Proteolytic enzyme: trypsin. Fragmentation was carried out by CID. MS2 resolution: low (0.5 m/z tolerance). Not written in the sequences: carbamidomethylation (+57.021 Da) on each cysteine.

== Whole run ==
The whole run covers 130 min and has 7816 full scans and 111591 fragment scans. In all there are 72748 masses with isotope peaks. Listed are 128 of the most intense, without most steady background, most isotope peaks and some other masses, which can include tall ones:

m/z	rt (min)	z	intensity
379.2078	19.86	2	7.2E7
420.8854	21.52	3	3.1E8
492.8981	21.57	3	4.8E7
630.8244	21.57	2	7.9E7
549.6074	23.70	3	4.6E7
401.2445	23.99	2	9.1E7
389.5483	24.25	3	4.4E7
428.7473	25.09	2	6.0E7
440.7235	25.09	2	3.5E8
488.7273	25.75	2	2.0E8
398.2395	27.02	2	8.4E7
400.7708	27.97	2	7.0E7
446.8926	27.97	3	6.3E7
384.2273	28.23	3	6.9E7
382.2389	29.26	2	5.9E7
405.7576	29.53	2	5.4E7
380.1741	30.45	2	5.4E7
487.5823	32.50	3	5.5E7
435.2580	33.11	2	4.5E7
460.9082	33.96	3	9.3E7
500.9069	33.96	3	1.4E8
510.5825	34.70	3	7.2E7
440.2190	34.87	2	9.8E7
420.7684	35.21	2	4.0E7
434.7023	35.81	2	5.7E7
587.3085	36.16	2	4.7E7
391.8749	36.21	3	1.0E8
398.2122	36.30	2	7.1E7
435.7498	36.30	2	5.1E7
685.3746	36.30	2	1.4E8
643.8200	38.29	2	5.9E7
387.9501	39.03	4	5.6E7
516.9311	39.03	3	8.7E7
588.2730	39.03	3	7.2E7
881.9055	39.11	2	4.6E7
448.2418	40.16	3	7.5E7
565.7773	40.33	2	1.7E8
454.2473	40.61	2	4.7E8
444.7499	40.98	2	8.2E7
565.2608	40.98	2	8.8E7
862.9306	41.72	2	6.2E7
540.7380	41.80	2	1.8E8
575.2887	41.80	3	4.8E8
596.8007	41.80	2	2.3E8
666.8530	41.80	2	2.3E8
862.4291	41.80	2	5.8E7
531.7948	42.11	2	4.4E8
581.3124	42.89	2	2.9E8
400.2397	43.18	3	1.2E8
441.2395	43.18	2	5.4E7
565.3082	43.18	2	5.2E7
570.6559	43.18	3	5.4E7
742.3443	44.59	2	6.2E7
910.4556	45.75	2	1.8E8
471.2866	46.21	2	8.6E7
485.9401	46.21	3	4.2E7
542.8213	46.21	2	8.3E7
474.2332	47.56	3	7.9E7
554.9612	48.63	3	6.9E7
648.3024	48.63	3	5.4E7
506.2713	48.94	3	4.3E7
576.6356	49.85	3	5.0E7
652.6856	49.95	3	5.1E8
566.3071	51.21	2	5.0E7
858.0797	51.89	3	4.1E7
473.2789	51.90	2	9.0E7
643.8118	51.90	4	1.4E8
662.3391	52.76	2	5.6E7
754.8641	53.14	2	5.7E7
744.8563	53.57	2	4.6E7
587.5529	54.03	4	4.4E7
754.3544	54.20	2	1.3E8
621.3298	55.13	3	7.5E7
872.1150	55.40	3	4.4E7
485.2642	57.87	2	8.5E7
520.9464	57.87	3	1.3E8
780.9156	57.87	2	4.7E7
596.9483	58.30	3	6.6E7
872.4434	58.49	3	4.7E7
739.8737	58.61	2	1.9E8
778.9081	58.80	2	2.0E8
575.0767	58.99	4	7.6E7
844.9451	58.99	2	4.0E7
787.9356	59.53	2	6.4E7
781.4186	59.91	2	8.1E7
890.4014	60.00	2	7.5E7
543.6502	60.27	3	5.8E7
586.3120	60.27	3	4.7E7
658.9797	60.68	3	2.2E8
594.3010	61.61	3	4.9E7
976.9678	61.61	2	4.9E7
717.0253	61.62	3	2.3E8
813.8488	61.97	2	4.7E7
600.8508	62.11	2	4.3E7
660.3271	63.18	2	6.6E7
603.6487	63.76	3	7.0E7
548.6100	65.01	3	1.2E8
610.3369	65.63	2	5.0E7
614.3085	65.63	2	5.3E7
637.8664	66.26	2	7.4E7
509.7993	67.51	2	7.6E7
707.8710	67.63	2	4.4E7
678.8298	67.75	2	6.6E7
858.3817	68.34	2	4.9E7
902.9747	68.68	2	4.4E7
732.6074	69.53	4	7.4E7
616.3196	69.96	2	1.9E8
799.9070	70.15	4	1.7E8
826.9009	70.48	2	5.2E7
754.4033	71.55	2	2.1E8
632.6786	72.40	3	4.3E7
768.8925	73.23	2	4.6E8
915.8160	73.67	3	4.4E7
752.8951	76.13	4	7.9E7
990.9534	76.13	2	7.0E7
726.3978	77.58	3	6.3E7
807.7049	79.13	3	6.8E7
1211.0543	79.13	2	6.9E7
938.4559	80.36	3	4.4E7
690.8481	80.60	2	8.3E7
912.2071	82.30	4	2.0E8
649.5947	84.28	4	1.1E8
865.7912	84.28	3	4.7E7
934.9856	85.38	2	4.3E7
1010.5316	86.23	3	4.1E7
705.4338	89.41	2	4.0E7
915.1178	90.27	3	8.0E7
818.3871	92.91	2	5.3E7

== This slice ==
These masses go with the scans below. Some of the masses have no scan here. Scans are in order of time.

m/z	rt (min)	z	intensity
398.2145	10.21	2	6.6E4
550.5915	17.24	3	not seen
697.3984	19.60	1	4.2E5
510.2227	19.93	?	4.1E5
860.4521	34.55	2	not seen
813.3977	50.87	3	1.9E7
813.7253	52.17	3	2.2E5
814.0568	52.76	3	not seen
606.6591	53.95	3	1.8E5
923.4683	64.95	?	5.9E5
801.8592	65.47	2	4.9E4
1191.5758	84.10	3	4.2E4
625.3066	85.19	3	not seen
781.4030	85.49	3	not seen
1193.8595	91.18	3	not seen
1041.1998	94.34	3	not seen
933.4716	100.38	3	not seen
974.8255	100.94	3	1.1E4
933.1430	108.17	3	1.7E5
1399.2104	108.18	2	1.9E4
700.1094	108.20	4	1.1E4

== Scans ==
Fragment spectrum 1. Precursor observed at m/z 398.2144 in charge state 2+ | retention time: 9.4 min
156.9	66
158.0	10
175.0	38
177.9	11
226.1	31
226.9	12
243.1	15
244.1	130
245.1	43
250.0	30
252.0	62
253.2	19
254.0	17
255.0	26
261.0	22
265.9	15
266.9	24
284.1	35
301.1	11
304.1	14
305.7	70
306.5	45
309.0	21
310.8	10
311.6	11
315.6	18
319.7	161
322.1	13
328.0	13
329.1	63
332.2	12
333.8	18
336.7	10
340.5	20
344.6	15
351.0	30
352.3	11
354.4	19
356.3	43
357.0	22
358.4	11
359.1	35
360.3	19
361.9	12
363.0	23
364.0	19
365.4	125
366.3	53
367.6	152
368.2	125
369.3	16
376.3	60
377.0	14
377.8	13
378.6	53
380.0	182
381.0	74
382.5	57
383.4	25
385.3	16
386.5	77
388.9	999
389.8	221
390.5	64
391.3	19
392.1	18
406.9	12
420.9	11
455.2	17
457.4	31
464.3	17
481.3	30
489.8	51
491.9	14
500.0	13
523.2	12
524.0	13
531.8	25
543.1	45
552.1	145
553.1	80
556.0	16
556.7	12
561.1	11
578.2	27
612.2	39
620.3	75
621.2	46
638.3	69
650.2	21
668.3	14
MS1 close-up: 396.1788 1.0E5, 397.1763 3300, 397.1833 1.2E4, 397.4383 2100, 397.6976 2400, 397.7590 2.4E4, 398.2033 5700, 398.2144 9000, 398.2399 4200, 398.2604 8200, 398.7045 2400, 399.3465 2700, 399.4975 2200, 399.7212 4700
Peptide matches: not identified

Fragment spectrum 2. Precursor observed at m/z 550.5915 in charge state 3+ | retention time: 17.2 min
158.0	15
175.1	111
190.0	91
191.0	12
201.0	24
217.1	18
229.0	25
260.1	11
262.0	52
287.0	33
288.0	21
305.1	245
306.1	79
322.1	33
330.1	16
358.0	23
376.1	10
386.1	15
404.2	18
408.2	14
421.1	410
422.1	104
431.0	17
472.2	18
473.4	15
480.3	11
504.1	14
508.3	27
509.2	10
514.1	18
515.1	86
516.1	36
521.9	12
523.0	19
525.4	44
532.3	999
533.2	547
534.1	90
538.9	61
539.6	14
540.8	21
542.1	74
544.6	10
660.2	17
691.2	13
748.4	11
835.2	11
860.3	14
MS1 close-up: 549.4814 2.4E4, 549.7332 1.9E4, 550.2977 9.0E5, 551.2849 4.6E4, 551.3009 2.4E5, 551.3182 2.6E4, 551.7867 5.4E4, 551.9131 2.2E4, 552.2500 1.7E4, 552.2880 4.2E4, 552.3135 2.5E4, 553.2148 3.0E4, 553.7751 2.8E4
Peptide matches:
  MAKAGDIQSGGSDQER [90%]
Peak labels:
175.1 → y1+ or a2+
287.0 → y2-NH3+
538.9 → y10++

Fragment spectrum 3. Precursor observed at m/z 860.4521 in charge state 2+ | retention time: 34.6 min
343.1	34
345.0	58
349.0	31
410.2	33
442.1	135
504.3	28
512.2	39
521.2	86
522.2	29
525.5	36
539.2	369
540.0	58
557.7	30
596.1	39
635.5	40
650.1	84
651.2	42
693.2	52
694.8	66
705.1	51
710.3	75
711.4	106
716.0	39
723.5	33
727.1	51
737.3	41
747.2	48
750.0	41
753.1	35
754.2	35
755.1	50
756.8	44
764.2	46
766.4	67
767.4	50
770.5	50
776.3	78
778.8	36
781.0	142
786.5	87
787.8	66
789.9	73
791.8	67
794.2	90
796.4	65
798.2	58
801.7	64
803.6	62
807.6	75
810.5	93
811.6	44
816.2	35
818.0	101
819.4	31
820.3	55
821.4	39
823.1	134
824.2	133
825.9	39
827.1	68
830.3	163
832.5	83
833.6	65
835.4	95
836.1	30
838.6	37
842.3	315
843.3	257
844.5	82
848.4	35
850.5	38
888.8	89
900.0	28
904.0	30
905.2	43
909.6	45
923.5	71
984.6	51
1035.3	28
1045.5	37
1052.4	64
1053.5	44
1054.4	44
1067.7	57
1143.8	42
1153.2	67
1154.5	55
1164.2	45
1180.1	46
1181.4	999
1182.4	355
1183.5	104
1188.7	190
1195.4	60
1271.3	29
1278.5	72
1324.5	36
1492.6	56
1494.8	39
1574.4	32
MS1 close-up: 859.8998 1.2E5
Peptide matches:
  RAPAEEVGIEEPPPTK [99%]
Peak labels:
345.0 → y3+
442.1 → y4+
521.2 → y5-H2O+
539.2 → y5+
540.0 → y5+ isotope
650.1 → y6-H2O+
810.5 → b8+
811.6 → b8+ isotope
923.5 → b9+
1052.4 → b10+
1053.5 → b10+ isotope
1181.4 → b11+
1182.4 → b11+ isotope
1195.4 → y11+
1278.5 → b12+
1324.5 → y12+
1492.6 → y14+

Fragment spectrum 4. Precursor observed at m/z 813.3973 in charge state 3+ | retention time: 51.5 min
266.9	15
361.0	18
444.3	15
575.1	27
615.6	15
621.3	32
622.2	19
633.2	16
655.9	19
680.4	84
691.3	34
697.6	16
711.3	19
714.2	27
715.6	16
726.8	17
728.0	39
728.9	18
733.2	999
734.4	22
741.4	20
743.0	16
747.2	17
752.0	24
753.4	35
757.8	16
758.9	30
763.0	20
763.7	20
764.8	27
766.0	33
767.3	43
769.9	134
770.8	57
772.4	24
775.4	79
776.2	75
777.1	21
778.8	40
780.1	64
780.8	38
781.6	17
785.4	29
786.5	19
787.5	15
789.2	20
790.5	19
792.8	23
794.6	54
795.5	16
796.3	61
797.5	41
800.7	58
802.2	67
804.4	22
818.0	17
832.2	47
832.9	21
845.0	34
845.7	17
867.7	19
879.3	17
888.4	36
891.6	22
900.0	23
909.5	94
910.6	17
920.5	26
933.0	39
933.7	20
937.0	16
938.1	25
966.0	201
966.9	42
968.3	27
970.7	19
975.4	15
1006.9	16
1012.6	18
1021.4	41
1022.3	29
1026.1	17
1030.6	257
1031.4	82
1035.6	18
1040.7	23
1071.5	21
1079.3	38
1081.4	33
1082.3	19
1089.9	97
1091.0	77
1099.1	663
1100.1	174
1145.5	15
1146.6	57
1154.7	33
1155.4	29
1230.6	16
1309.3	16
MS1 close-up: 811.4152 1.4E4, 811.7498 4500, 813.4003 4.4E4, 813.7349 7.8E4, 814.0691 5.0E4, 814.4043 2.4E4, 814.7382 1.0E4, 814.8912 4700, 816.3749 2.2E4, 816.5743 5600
Peptide matches:
  IQHELEEAEERADIAESQVNK [50%]
  LQHELEEAEERADIAESQVNK [50%]
The I/L forms fit the peaks equally well.
Peak labels (top candidate):
621.3 → b5+
680.4 → y12++
733.2 → y19+++
769.9 → y20-H2O+++
775.4 → y7+
845.0 → y15++
888.4 → y8+
909.5 → y16++
966.0 → y17++
1030.6 → y18++
1089.9 → b19++ or y19-H2O++
1099.1 → y19++
1146.6 → b20++

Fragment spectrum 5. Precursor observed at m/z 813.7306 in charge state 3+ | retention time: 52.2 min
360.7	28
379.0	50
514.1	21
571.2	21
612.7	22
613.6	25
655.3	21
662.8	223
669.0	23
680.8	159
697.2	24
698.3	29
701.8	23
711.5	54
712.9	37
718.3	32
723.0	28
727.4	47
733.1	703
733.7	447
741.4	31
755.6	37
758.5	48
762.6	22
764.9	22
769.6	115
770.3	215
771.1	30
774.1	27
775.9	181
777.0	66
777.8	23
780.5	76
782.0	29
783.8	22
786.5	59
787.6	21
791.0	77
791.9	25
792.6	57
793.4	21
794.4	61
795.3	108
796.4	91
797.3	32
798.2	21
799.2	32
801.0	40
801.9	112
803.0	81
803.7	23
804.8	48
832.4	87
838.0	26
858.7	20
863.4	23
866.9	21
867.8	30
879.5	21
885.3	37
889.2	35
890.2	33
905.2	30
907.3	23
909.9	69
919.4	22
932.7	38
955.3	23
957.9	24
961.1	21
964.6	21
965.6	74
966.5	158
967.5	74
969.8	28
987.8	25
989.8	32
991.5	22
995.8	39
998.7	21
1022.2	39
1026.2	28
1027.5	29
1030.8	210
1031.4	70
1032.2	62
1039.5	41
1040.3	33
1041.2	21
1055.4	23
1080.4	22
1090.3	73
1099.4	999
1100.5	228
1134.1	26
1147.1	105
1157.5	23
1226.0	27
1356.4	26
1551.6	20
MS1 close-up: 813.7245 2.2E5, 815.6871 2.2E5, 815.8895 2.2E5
Peptide matches:
  IQHELEEAEERADIAESQ[+0.9840]VNK [35%]
  LQHELEEAEERADIAESQ[+0.9840]VNK [35%]
  IQHELEEAEERADIAESQVN[+0.9840]K [10%]
Peak labels (top candidate):
680.8 → y12++
733.7 → y19+++
770.3 → y20-H2O+++
775.9 → b13++
832.4 → b14++
879.5 → b7+
966.5 → y17++
1030.8 → y18++
1099.4 → y19++
1147.1 → b20++

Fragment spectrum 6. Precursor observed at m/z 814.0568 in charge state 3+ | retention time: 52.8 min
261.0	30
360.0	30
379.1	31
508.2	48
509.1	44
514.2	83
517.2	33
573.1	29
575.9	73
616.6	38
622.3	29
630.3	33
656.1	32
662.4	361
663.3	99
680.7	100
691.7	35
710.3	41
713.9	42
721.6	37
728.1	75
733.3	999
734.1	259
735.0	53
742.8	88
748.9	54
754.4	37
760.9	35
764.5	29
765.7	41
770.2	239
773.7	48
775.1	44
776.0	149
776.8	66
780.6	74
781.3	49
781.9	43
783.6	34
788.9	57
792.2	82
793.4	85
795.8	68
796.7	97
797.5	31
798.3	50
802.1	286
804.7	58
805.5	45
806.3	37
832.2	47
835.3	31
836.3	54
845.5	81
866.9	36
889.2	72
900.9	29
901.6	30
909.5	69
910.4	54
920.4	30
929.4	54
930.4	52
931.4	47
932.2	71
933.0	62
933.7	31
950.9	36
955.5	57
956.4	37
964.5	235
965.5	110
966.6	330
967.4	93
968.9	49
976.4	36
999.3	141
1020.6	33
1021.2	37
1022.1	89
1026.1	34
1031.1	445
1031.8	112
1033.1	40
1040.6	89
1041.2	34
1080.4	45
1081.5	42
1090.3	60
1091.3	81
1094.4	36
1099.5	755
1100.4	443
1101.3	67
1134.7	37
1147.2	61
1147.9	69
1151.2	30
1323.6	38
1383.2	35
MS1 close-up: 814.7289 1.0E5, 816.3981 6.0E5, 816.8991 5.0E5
Peptide matches:
  IQHELEEAEERADIAESQ[+0.9840]VNK with an M+1 precursor [75%]
  IQ[+0.9840]HELEEAEERADIAESQ[+0.9840]VNK [5%]
  LQ[+0.9840]HELEEAEERADIAESQ[+0.9840]VNK [5%]
Peak labels (top candidate):
261.0 → y2+
508.2 → b4+
680.7 → y12++
733.3 → y19+++ or b6-NH3+
770.2 → y20-H2O+++
776.0 → b13++
845.5 → y15++
966.6 → y17++
1022.1 → y18-H2O++
1031.1 → y18++
1031.8 → b18-H2O++ or b18-NH3++
1040.6 → b18++
1099.5 → y19++

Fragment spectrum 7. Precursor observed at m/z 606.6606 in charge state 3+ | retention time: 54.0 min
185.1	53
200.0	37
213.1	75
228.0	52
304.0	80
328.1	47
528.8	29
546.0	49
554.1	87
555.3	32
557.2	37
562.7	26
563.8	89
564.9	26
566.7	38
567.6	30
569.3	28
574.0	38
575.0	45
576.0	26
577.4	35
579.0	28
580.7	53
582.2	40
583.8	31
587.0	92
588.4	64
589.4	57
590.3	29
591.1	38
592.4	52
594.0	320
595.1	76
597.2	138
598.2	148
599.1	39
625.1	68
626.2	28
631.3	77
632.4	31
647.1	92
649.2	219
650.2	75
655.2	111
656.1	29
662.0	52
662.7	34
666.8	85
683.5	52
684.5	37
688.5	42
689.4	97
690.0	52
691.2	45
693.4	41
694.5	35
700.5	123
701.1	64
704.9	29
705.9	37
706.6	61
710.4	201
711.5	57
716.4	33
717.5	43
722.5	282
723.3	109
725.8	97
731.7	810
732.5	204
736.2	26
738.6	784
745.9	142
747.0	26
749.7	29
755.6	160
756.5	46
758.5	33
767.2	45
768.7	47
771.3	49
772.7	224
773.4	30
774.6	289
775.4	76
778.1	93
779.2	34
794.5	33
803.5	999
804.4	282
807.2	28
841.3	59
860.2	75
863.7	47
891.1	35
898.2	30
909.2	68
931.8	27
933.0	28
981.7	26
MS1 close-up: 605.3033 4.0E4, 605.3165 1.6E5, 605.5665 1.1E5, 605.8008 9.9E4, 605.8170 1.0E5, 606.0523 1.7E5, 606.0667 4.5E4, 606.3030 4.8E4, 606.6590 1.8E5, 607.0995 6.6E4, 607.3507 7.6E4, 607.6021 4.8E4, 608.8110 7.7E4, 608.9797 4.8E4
Peptide matches:
  VLN[+0.9840]ASAIPEGQFIDSKK [99%]
Peak labels:
666.8 → y12++
710.4 → y13++
745.9 → y14++
772.7 → b15++
803.5 → y15++

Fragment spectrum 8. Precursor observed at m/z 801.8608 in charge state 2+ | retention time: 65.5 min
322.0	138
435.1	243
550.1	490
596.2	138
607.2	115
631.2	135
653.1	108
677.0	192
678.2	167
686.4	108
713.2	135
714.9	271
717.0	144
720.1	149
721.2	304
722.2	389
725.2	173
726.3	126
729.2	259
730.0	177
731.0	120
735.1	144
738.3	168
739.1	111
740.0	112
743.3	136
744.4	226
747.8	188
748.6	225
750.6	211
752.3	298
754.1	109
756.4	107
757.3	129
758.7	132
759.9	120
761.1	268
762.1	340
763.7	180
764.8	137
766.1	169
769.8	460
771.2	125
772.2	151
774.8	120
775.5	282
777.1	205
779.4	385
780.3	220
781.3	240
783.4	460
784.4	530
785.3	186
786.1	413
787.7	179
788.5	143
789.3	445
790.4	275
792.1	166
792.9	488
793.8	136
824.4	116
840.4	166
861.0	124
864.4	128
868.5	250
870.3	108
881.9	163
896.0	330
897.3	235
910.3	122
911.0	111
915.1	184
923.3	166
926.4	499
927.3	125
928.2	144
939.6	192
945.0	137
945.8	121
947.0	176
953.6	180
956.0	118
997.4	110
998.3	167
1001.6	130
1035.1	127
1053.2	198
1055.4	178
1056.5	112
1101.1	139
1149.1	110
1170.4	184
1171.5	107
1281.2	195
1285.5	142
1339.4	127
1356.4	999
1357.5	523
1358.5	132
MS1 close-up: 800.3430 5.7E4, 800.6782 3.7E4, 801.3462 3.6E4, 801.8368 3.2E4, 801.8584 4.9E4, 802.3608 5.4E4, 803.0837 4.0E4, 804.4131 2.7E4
Peptide matches:
  VM[+15.9949]ADDEFTQDLFR [99%]
Peak labels:
322.0 → y2+
435.1 → y3+
550.1 → y4+
677.0 → b6+
752.3 → y12++
779.4 → y6+
780.3 → y6+ isotope
792.9 → prec-H2O++
926.4 → y7+
927.3 → y7+ isotope
1053.2 → b9+
1055.4 → y8+
1056.5 → y8+ isotope
1170.4 → y9+
1171.5 → y9+ isotope
1285.5 → y10+
1356.4 → y11+
1357.5 → y11+ isotope

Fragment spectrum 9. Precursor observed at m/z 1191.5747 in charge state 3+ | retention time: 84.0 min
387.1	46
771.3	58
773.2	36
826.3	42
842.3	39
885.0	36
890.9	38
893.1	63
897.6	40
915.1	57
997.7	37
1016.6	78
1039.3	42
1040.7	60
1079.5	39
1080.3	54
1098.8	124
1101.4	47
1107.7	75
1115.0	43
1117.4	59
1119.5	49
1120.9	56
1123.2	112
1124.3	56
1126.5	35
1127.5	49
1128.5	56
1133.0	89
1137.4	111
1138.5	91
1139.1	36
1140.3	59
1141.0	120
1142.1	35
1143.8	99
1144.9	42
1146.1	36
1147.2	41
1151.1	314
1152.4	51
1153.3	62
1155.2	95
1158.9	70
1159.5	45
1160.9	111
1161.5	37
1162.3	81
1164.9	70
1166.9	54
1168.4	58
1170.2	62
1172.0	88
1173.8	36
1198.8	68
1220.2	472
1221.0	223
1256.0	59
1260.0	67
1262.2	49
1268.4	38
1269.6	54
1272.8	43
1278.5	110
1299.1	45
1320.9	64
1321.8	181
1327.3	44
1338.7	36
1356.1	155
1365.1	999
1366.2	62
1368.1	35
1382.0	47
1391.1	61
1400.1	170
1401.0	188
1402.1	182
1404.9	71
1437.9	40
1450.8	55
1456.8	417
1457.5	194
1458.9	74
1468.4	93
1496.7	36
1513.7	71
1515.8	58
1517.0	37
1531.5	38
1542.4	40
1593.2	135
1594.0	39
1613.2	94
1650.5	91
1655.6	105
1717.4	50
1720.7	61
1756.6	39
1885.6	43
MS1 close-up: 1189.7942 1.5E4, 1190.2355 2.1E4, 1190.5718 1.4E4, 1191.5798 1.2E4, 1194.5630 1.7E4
Peptide matches:
  SEVACLLASSDPLAQISEDKPYAELWMGTHPR with an M+1 precursor [90%]
Peak labels:
997.7 → y8+
1079.5 → y18++
1115.0 → y19++
1126.5 → y9+
1162.3 → y31+++
1172.0 → y20++
1220.2 → y21++
1356.1 → y24-H2O++ or y24-NH3++
1365.1 → y24++
1400.1 → y25++
1437.9 → b26++
1456.8 → y26++
1593.2 → y28++
1655.6 → b16+

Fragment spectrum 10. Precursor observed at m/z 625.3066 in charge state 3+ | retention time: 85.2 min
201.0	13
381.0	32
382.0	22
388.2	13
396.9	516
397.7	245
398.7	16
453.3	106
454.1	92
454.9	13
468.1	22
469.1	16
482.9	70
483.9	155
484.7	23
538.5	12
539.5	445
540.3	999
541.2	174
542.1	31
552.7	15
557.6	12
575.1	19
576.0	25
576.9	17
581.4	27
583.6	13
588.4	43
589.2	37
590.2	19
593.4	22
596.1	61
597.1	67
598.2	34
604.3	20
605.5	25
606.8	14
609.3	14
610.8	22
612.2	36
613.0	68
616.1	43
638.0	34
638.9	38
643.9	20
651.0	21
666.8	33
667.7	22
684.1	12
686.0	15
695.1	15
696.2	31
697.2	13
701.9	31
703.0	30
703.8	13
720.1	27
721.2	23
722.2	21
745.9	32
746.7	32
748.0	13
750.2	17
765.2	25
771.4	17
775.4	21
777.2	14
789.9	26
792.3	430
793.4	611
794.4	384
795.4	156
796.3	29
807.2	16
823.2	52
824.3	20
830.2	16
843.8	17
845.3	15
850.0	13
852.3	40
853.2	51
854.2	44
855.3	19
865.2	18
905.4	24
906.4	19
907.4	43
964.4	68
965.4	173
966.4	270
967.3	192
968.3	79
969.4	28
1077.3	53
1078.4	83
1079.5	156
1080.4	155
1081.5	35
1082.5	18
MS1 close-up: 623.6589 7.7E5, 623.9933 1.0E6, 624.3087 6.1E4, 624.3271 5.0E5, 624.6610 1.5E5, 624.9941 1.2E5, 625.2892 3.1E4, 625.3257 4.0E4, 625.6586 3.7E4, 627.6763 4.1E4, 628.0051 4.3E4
Peptide matches: no reliable match

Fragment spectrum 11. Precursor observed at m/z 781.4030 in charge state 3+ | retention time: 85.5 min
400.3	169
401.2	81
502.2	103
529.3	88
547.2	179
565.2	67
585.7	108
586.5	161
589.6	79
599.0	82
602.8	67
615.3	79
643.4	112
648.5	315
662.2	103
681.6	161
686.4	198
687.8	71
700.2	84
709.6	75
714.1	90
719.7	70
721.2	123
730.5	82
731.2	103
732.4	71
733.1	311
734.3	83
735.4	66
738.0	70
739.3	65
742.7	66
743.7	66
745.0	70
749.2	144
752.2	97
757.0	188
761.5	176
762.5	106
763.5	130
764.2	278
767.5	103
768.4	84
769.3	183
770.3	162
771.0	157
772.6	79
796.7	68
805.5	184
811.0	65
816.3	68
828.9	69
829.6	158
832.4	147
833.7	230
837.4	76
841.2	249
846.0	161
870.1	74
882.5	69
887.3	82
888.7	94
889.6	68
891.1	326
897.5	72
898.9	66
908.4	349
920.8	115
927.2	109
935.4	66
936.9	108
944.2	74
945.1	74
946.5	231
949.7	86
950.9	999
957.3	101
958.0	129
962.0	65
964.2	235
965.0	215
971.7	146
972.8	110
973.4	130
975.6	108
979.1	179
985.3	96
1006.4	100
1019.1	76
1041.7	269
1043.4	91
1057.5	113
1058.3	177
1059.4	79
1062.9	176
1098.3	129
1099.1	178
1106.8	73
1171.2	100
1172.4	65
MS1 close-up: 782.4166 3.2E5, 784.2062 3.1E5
Peptide matches:
  VGDEGGFAPNILENNEALELLK [99%]
Peak labels:
502.2 → y4+
529.3 → b11++
615.3 → y5+
643.4 → y11++
662.2 → b7+
686.4 → y6+
700.2 → y12++
733.1 → b8+
757.0 → y13++
805.5 → y14++
828.9 → b16++
841.2 → y15++
971.7 → y18++
1043.4 → y9+
1057.5 → b11+

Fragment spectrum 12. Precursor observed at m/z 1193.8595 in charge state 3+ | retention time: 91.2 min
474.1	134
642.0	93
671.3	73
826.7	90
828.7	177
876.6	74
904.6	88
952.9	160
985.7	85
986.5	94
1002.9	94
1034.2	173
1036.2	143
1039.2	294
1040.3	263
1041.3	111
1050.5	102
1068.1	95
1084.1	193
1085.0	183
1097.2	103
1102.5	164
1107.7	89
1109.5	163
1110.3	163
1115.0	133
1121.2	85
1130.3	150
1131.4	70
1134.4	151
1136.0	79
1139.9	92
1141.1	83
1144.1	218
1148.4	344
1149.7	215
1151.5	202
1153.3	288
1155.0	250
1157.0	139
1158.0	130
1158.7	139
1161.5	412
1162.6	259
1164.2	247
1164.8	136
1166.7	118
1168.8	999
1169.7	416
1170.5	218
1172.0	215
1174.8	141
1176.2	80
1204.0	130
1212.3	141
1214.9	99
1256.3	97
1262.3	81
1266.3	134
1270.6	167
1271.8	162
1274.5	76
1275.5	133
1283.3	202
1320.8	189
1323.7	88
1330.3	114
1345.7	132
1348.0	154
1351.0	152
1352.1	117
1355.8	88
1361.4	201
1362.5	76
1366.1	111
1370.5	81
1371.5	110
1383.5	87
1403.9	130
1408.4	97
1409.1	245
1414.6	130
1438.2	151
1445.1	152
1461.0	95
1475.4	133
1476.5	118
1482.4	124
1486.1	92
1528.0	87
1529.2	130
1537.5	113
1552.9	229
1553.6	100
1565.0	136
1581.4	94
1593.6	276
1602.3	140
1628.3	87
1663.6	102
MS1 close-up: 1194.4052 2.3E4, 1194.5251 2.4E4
Peptide matches:
  QFTGPEIQFLLSCSEADENEMINCEEFANR with an M+1 precursor [35%]
Peak labels:
985.7 → y16++
1039.2 → y8+
1084.1 → b19++
1109.5 → y18++
1148.4 → b20++
1161.5 → b10+
1162.6 → b10+ isotope
1266.3 → y21++ or y10-NH3+
1270.6 → b22++
1274.5 → b11+
1283.3 → y10+

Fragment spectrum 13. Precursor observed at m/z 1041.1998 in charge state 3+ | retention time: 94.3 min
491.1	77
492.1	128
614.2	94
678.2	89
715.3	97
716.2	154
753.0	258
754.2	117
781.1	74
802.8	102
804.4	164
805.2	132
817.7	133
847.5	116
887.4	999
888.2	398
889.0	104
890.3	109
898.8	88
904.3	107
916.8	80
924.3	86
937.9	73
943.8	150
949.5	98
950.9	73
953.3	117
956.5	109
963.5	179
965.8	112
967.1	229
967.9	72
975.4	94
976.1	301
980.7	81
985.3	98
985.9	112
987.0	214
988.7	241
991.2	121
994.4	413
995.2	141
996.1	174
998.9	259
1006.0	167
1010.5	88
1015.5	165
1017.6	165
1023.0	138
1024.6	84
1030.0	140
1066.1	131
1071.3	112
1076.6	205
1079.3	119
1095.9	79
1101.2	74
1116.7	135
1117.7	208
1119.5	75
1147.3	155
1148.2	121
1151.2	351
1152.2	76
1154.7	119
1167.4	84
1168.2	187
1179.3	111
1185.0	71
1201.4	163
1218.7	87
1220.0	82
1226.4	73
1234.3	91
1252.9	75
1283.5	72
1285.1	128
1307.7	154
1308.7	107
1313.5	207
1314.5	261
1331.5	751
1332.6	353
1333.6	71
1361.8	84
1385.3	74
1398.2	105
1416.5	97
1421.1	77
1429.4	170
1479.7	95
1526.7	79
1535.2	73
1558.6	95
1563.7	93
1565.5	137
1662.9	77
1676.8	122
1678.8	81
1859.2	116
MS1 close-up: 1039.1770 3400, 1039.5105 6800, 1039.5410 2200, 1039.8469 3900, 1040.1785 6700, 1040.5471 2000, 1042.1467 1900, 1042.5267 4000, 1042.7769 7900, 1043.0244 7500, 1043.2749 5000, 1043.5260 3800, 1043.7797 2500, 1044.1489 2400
Peptide matches:
  ASGSRPAWAPAALTAPTSQEQPRRHYADK with an M+1 precursor [35%]
Peak labels:
804.4 → b17++
847.5 → b18++
967.1 → b20-H2O++
976.1 → b20++
1024.6 → y8-H2O+ or a11+
1119.5 → y20++
1154.7 → y21++
1218.7 → b13-H2O+
1283.5 → y23++
1313.5 → b25++
1331.5 → y24++

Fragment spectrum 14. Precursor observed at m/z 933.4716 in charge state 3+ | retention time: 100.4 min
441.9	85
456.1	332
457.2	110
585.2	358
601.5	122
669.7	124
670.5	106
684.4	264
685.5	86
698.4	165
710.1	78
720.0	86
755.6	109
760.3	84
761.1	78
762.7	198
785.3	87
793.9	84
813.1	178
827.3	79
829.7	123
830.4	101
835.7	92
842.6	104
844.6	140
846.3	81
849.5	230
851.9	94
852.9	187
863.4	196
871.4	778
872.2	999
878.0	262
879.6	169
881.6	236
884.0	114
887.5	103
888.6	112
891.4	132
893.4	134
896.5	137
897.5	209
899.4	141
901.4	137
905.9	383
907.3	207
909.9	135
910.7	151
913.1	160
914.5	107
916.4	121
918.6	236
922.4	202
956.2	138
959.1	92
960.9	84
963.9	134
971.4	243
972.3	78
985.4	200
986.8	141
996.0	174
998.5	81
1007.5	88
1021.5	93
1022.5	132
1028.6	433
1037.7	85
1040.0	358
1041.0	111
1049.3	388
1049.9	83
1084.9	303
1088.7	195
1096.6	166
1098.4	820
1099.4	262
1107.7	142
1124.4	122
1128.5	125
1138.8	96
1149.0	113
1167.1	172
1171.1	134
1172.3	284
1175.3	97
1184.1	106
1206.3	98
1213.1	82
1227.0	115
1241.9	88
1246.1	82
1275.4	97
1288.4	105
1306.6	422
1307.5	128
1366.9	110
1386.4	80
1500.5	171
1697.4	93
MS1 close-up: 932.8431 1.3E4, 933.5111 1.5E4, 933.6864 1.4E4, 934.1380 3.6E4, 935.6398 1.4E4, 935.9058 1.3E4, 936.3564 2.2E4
Peptide matches:
  VFQSNANYAEN[+0.9840]FIQSIVSTVEPALR [35%]
  VFQSNANYAENFIQ[+0.9840]SIVSTVEPALR [20%]
  VFQSNAN[+0.9840]YAENFIQSIVSTVEPALR [15%]
  VFQSN[+0.9840]ANYAENFIQSIVSTVEPALR [10%]
The fragments leave the site open.
Peak labels (top candidate):
456.1 → y4+
457.2 → y4+ isotope
585.2 → y5+
684.4 → y6+
685.5 → y6+ isotope
785.3 → y7+
872.2 → y8+
907.3 → b8-NH3+
914.5 → b16++
963.9 → b17++
971.4 → y9+
972.3 → y9+ isotope
1007.5 → b18++
1049.3 → b19-H2O++
1084.9 → y10+
1098.4 → b20-H2O++
1107.7 → b20++
1124.4 → b10+
1386.4 → b12+

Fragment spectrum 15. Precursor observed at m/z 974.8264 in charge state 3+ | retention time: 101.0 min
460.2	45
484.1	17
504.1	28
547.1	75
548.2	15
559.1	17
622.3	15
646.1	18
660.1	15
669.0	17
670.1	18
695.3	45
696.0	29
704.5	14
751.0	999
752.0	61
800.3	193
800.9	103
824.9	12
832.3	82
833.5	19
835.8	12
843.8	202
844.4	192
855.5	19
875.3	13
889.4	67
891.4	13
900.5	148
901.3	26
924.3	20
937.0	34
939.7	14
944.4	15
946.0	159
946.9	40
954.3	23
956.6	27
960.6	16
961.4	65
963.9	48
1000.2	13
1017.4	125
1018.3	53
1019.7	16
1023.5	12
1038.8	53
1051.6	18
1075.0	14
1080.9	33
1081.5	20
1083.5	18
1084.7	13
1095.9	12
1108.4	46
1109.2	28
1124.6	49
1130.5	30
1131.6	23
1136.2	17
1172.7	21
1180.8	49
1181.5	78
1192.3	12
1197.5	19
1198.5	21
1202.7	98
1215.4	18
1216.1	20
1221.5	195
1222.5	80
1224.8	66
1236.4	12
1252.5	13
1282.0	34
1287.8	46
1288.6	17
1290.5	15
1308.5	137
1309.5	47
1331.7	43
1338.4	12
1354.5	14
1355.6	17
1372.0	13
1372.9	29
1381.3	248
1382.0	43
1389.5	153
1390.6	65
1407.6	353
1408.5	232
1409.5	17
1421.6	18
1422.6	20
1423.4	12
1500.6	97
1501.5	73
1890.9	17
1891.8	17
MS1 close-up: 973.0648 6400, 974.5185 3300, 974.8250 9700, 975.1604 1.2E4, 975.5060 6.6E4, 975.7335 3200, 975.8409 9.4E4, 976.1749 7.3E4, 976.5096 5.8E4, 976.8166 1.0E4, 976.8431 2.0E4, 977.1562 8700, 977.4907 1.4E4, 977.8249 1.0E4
Peptide matches:
  GLYGINEDIFLSVPCILGQN[+0.9840]GISDVVK with an M+1 precursor [30%]
  GLYGIN[+0.9840]EDIFLSVPCILGQN[+0.9840]GISDVVK [30%]
Peak labels (top candidate):
460.2 → y4+
504.1 → b5+
547.1 → y5+
548.2 → y5+ isotope
751.0 → y14++
800.3 → y15++
832.3 → y8+
843.8 → y16++
900.5 → y17++
1017.4 → y10+
1018.3 → y10+ isotope
1130.5 → y11+
1500.6 → y14+
1501.5 → y14+ isotope

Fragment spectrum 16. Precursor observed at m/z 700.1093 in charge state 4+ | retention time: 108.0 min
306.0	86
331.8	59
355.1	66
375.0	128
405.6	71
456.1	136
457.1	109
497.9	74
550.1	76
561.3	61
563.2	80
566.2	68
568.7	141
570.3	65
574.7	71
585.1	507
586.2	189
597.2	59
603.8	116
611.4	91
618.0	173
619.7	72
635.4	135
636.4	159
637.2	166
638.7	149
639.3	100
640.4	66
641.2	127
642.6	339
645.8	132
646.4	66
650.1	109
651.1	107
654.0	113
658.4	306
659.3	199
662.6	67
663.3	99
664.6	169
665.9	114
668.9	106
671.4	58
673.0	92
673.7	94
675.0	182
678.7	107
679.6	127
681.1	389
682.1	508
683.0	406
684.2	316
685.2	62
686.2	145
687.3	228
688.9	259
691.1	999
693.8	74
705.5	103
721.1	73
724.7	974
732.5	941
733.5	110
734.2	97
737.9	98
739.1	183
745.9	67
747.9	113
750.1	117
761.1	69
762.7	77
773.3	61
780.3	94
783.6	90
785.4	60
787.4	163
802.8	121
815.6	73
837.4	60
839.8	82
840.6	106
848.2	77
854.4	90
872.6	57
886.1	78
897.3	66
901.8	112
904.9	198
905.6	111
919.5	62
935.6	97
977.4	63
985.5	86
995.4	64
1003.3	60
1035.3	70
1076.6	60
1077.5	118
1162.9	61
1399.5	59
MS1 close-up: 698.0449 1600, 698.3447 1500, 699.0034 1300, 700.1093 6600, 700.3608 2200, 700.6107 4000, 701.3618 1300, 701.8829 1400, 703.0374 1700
Peptide matches:
  VFQSNANYAENFIQSIVSTVEPALR [90%]
Peak labels:
375.0 → b3+
456.1 → y4+
585.1 → y5+
586.2 → y5+ isotope
750.1 → b13++
785.4 → y7+
837.4 → y15++
854.4 → y8-H2O+
872.6 → y8+
904.9 → b16-H2O++
977.4 → b9-H2O+
995.4 → b9+

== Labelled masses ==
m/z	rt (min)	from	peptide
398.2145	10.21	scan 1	unknown
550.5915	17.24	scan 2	MAKAGDIQSGGSDQER
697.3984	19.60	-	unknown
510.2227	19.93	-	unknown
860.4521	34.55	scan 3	RAPAEEVGIEEPPPTK
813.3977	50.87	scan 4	IQHELEEAEERADIAESQVNK (I or L uncertain)
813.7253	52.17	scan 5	IQHELEEAEERADIAESQ[+0.9840]VNK (site uncertain)
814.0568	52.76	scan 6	IQHELEEAEERADIAESQ[+0.9840]VNK with an M+1 precursor (I or L uncertain)
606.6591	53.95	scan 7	VLN[+0.9840]ASAIPEGQFIDSKK
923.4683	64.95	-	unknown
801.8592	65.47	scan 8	VM[+15.9949]ADDEFTQDLFR
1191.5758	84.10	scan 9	SEVACLLASSDPLAQISEDKPYAELWMGTHPR with an M+1 precursor
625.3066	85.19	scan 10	unknown
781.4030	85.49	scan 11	VGDEGGFAPNILENNEALELLK
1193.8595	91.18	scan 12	QFTGPEIQFLLSCSEADENEMINCEEFANR with an M+1 precursor (only a guess)
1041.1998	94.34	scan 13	ASGSRPAWAPAALTAPTSQEQPRRHYADK with an M+1 precursor (only a guess)
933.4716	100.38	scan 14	VFQSNANYAEN[+0.9840]FIQSIVSTVEPALR (only a guess)
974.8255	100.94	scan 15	GLYGINEDIFLSVPCILGQN[+0.9840]GISDVVK with an M+1 precursor (only a guess)
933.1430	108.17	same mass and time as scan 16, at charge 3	VFQSNANYAENFIQSIVSTVEPALR
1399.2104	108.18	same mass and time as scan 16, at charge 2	VFQSNANYAENFIQSIVSTVEPALR
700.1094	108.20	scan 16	VFQSNANYAENFIQSIVSTVEPALR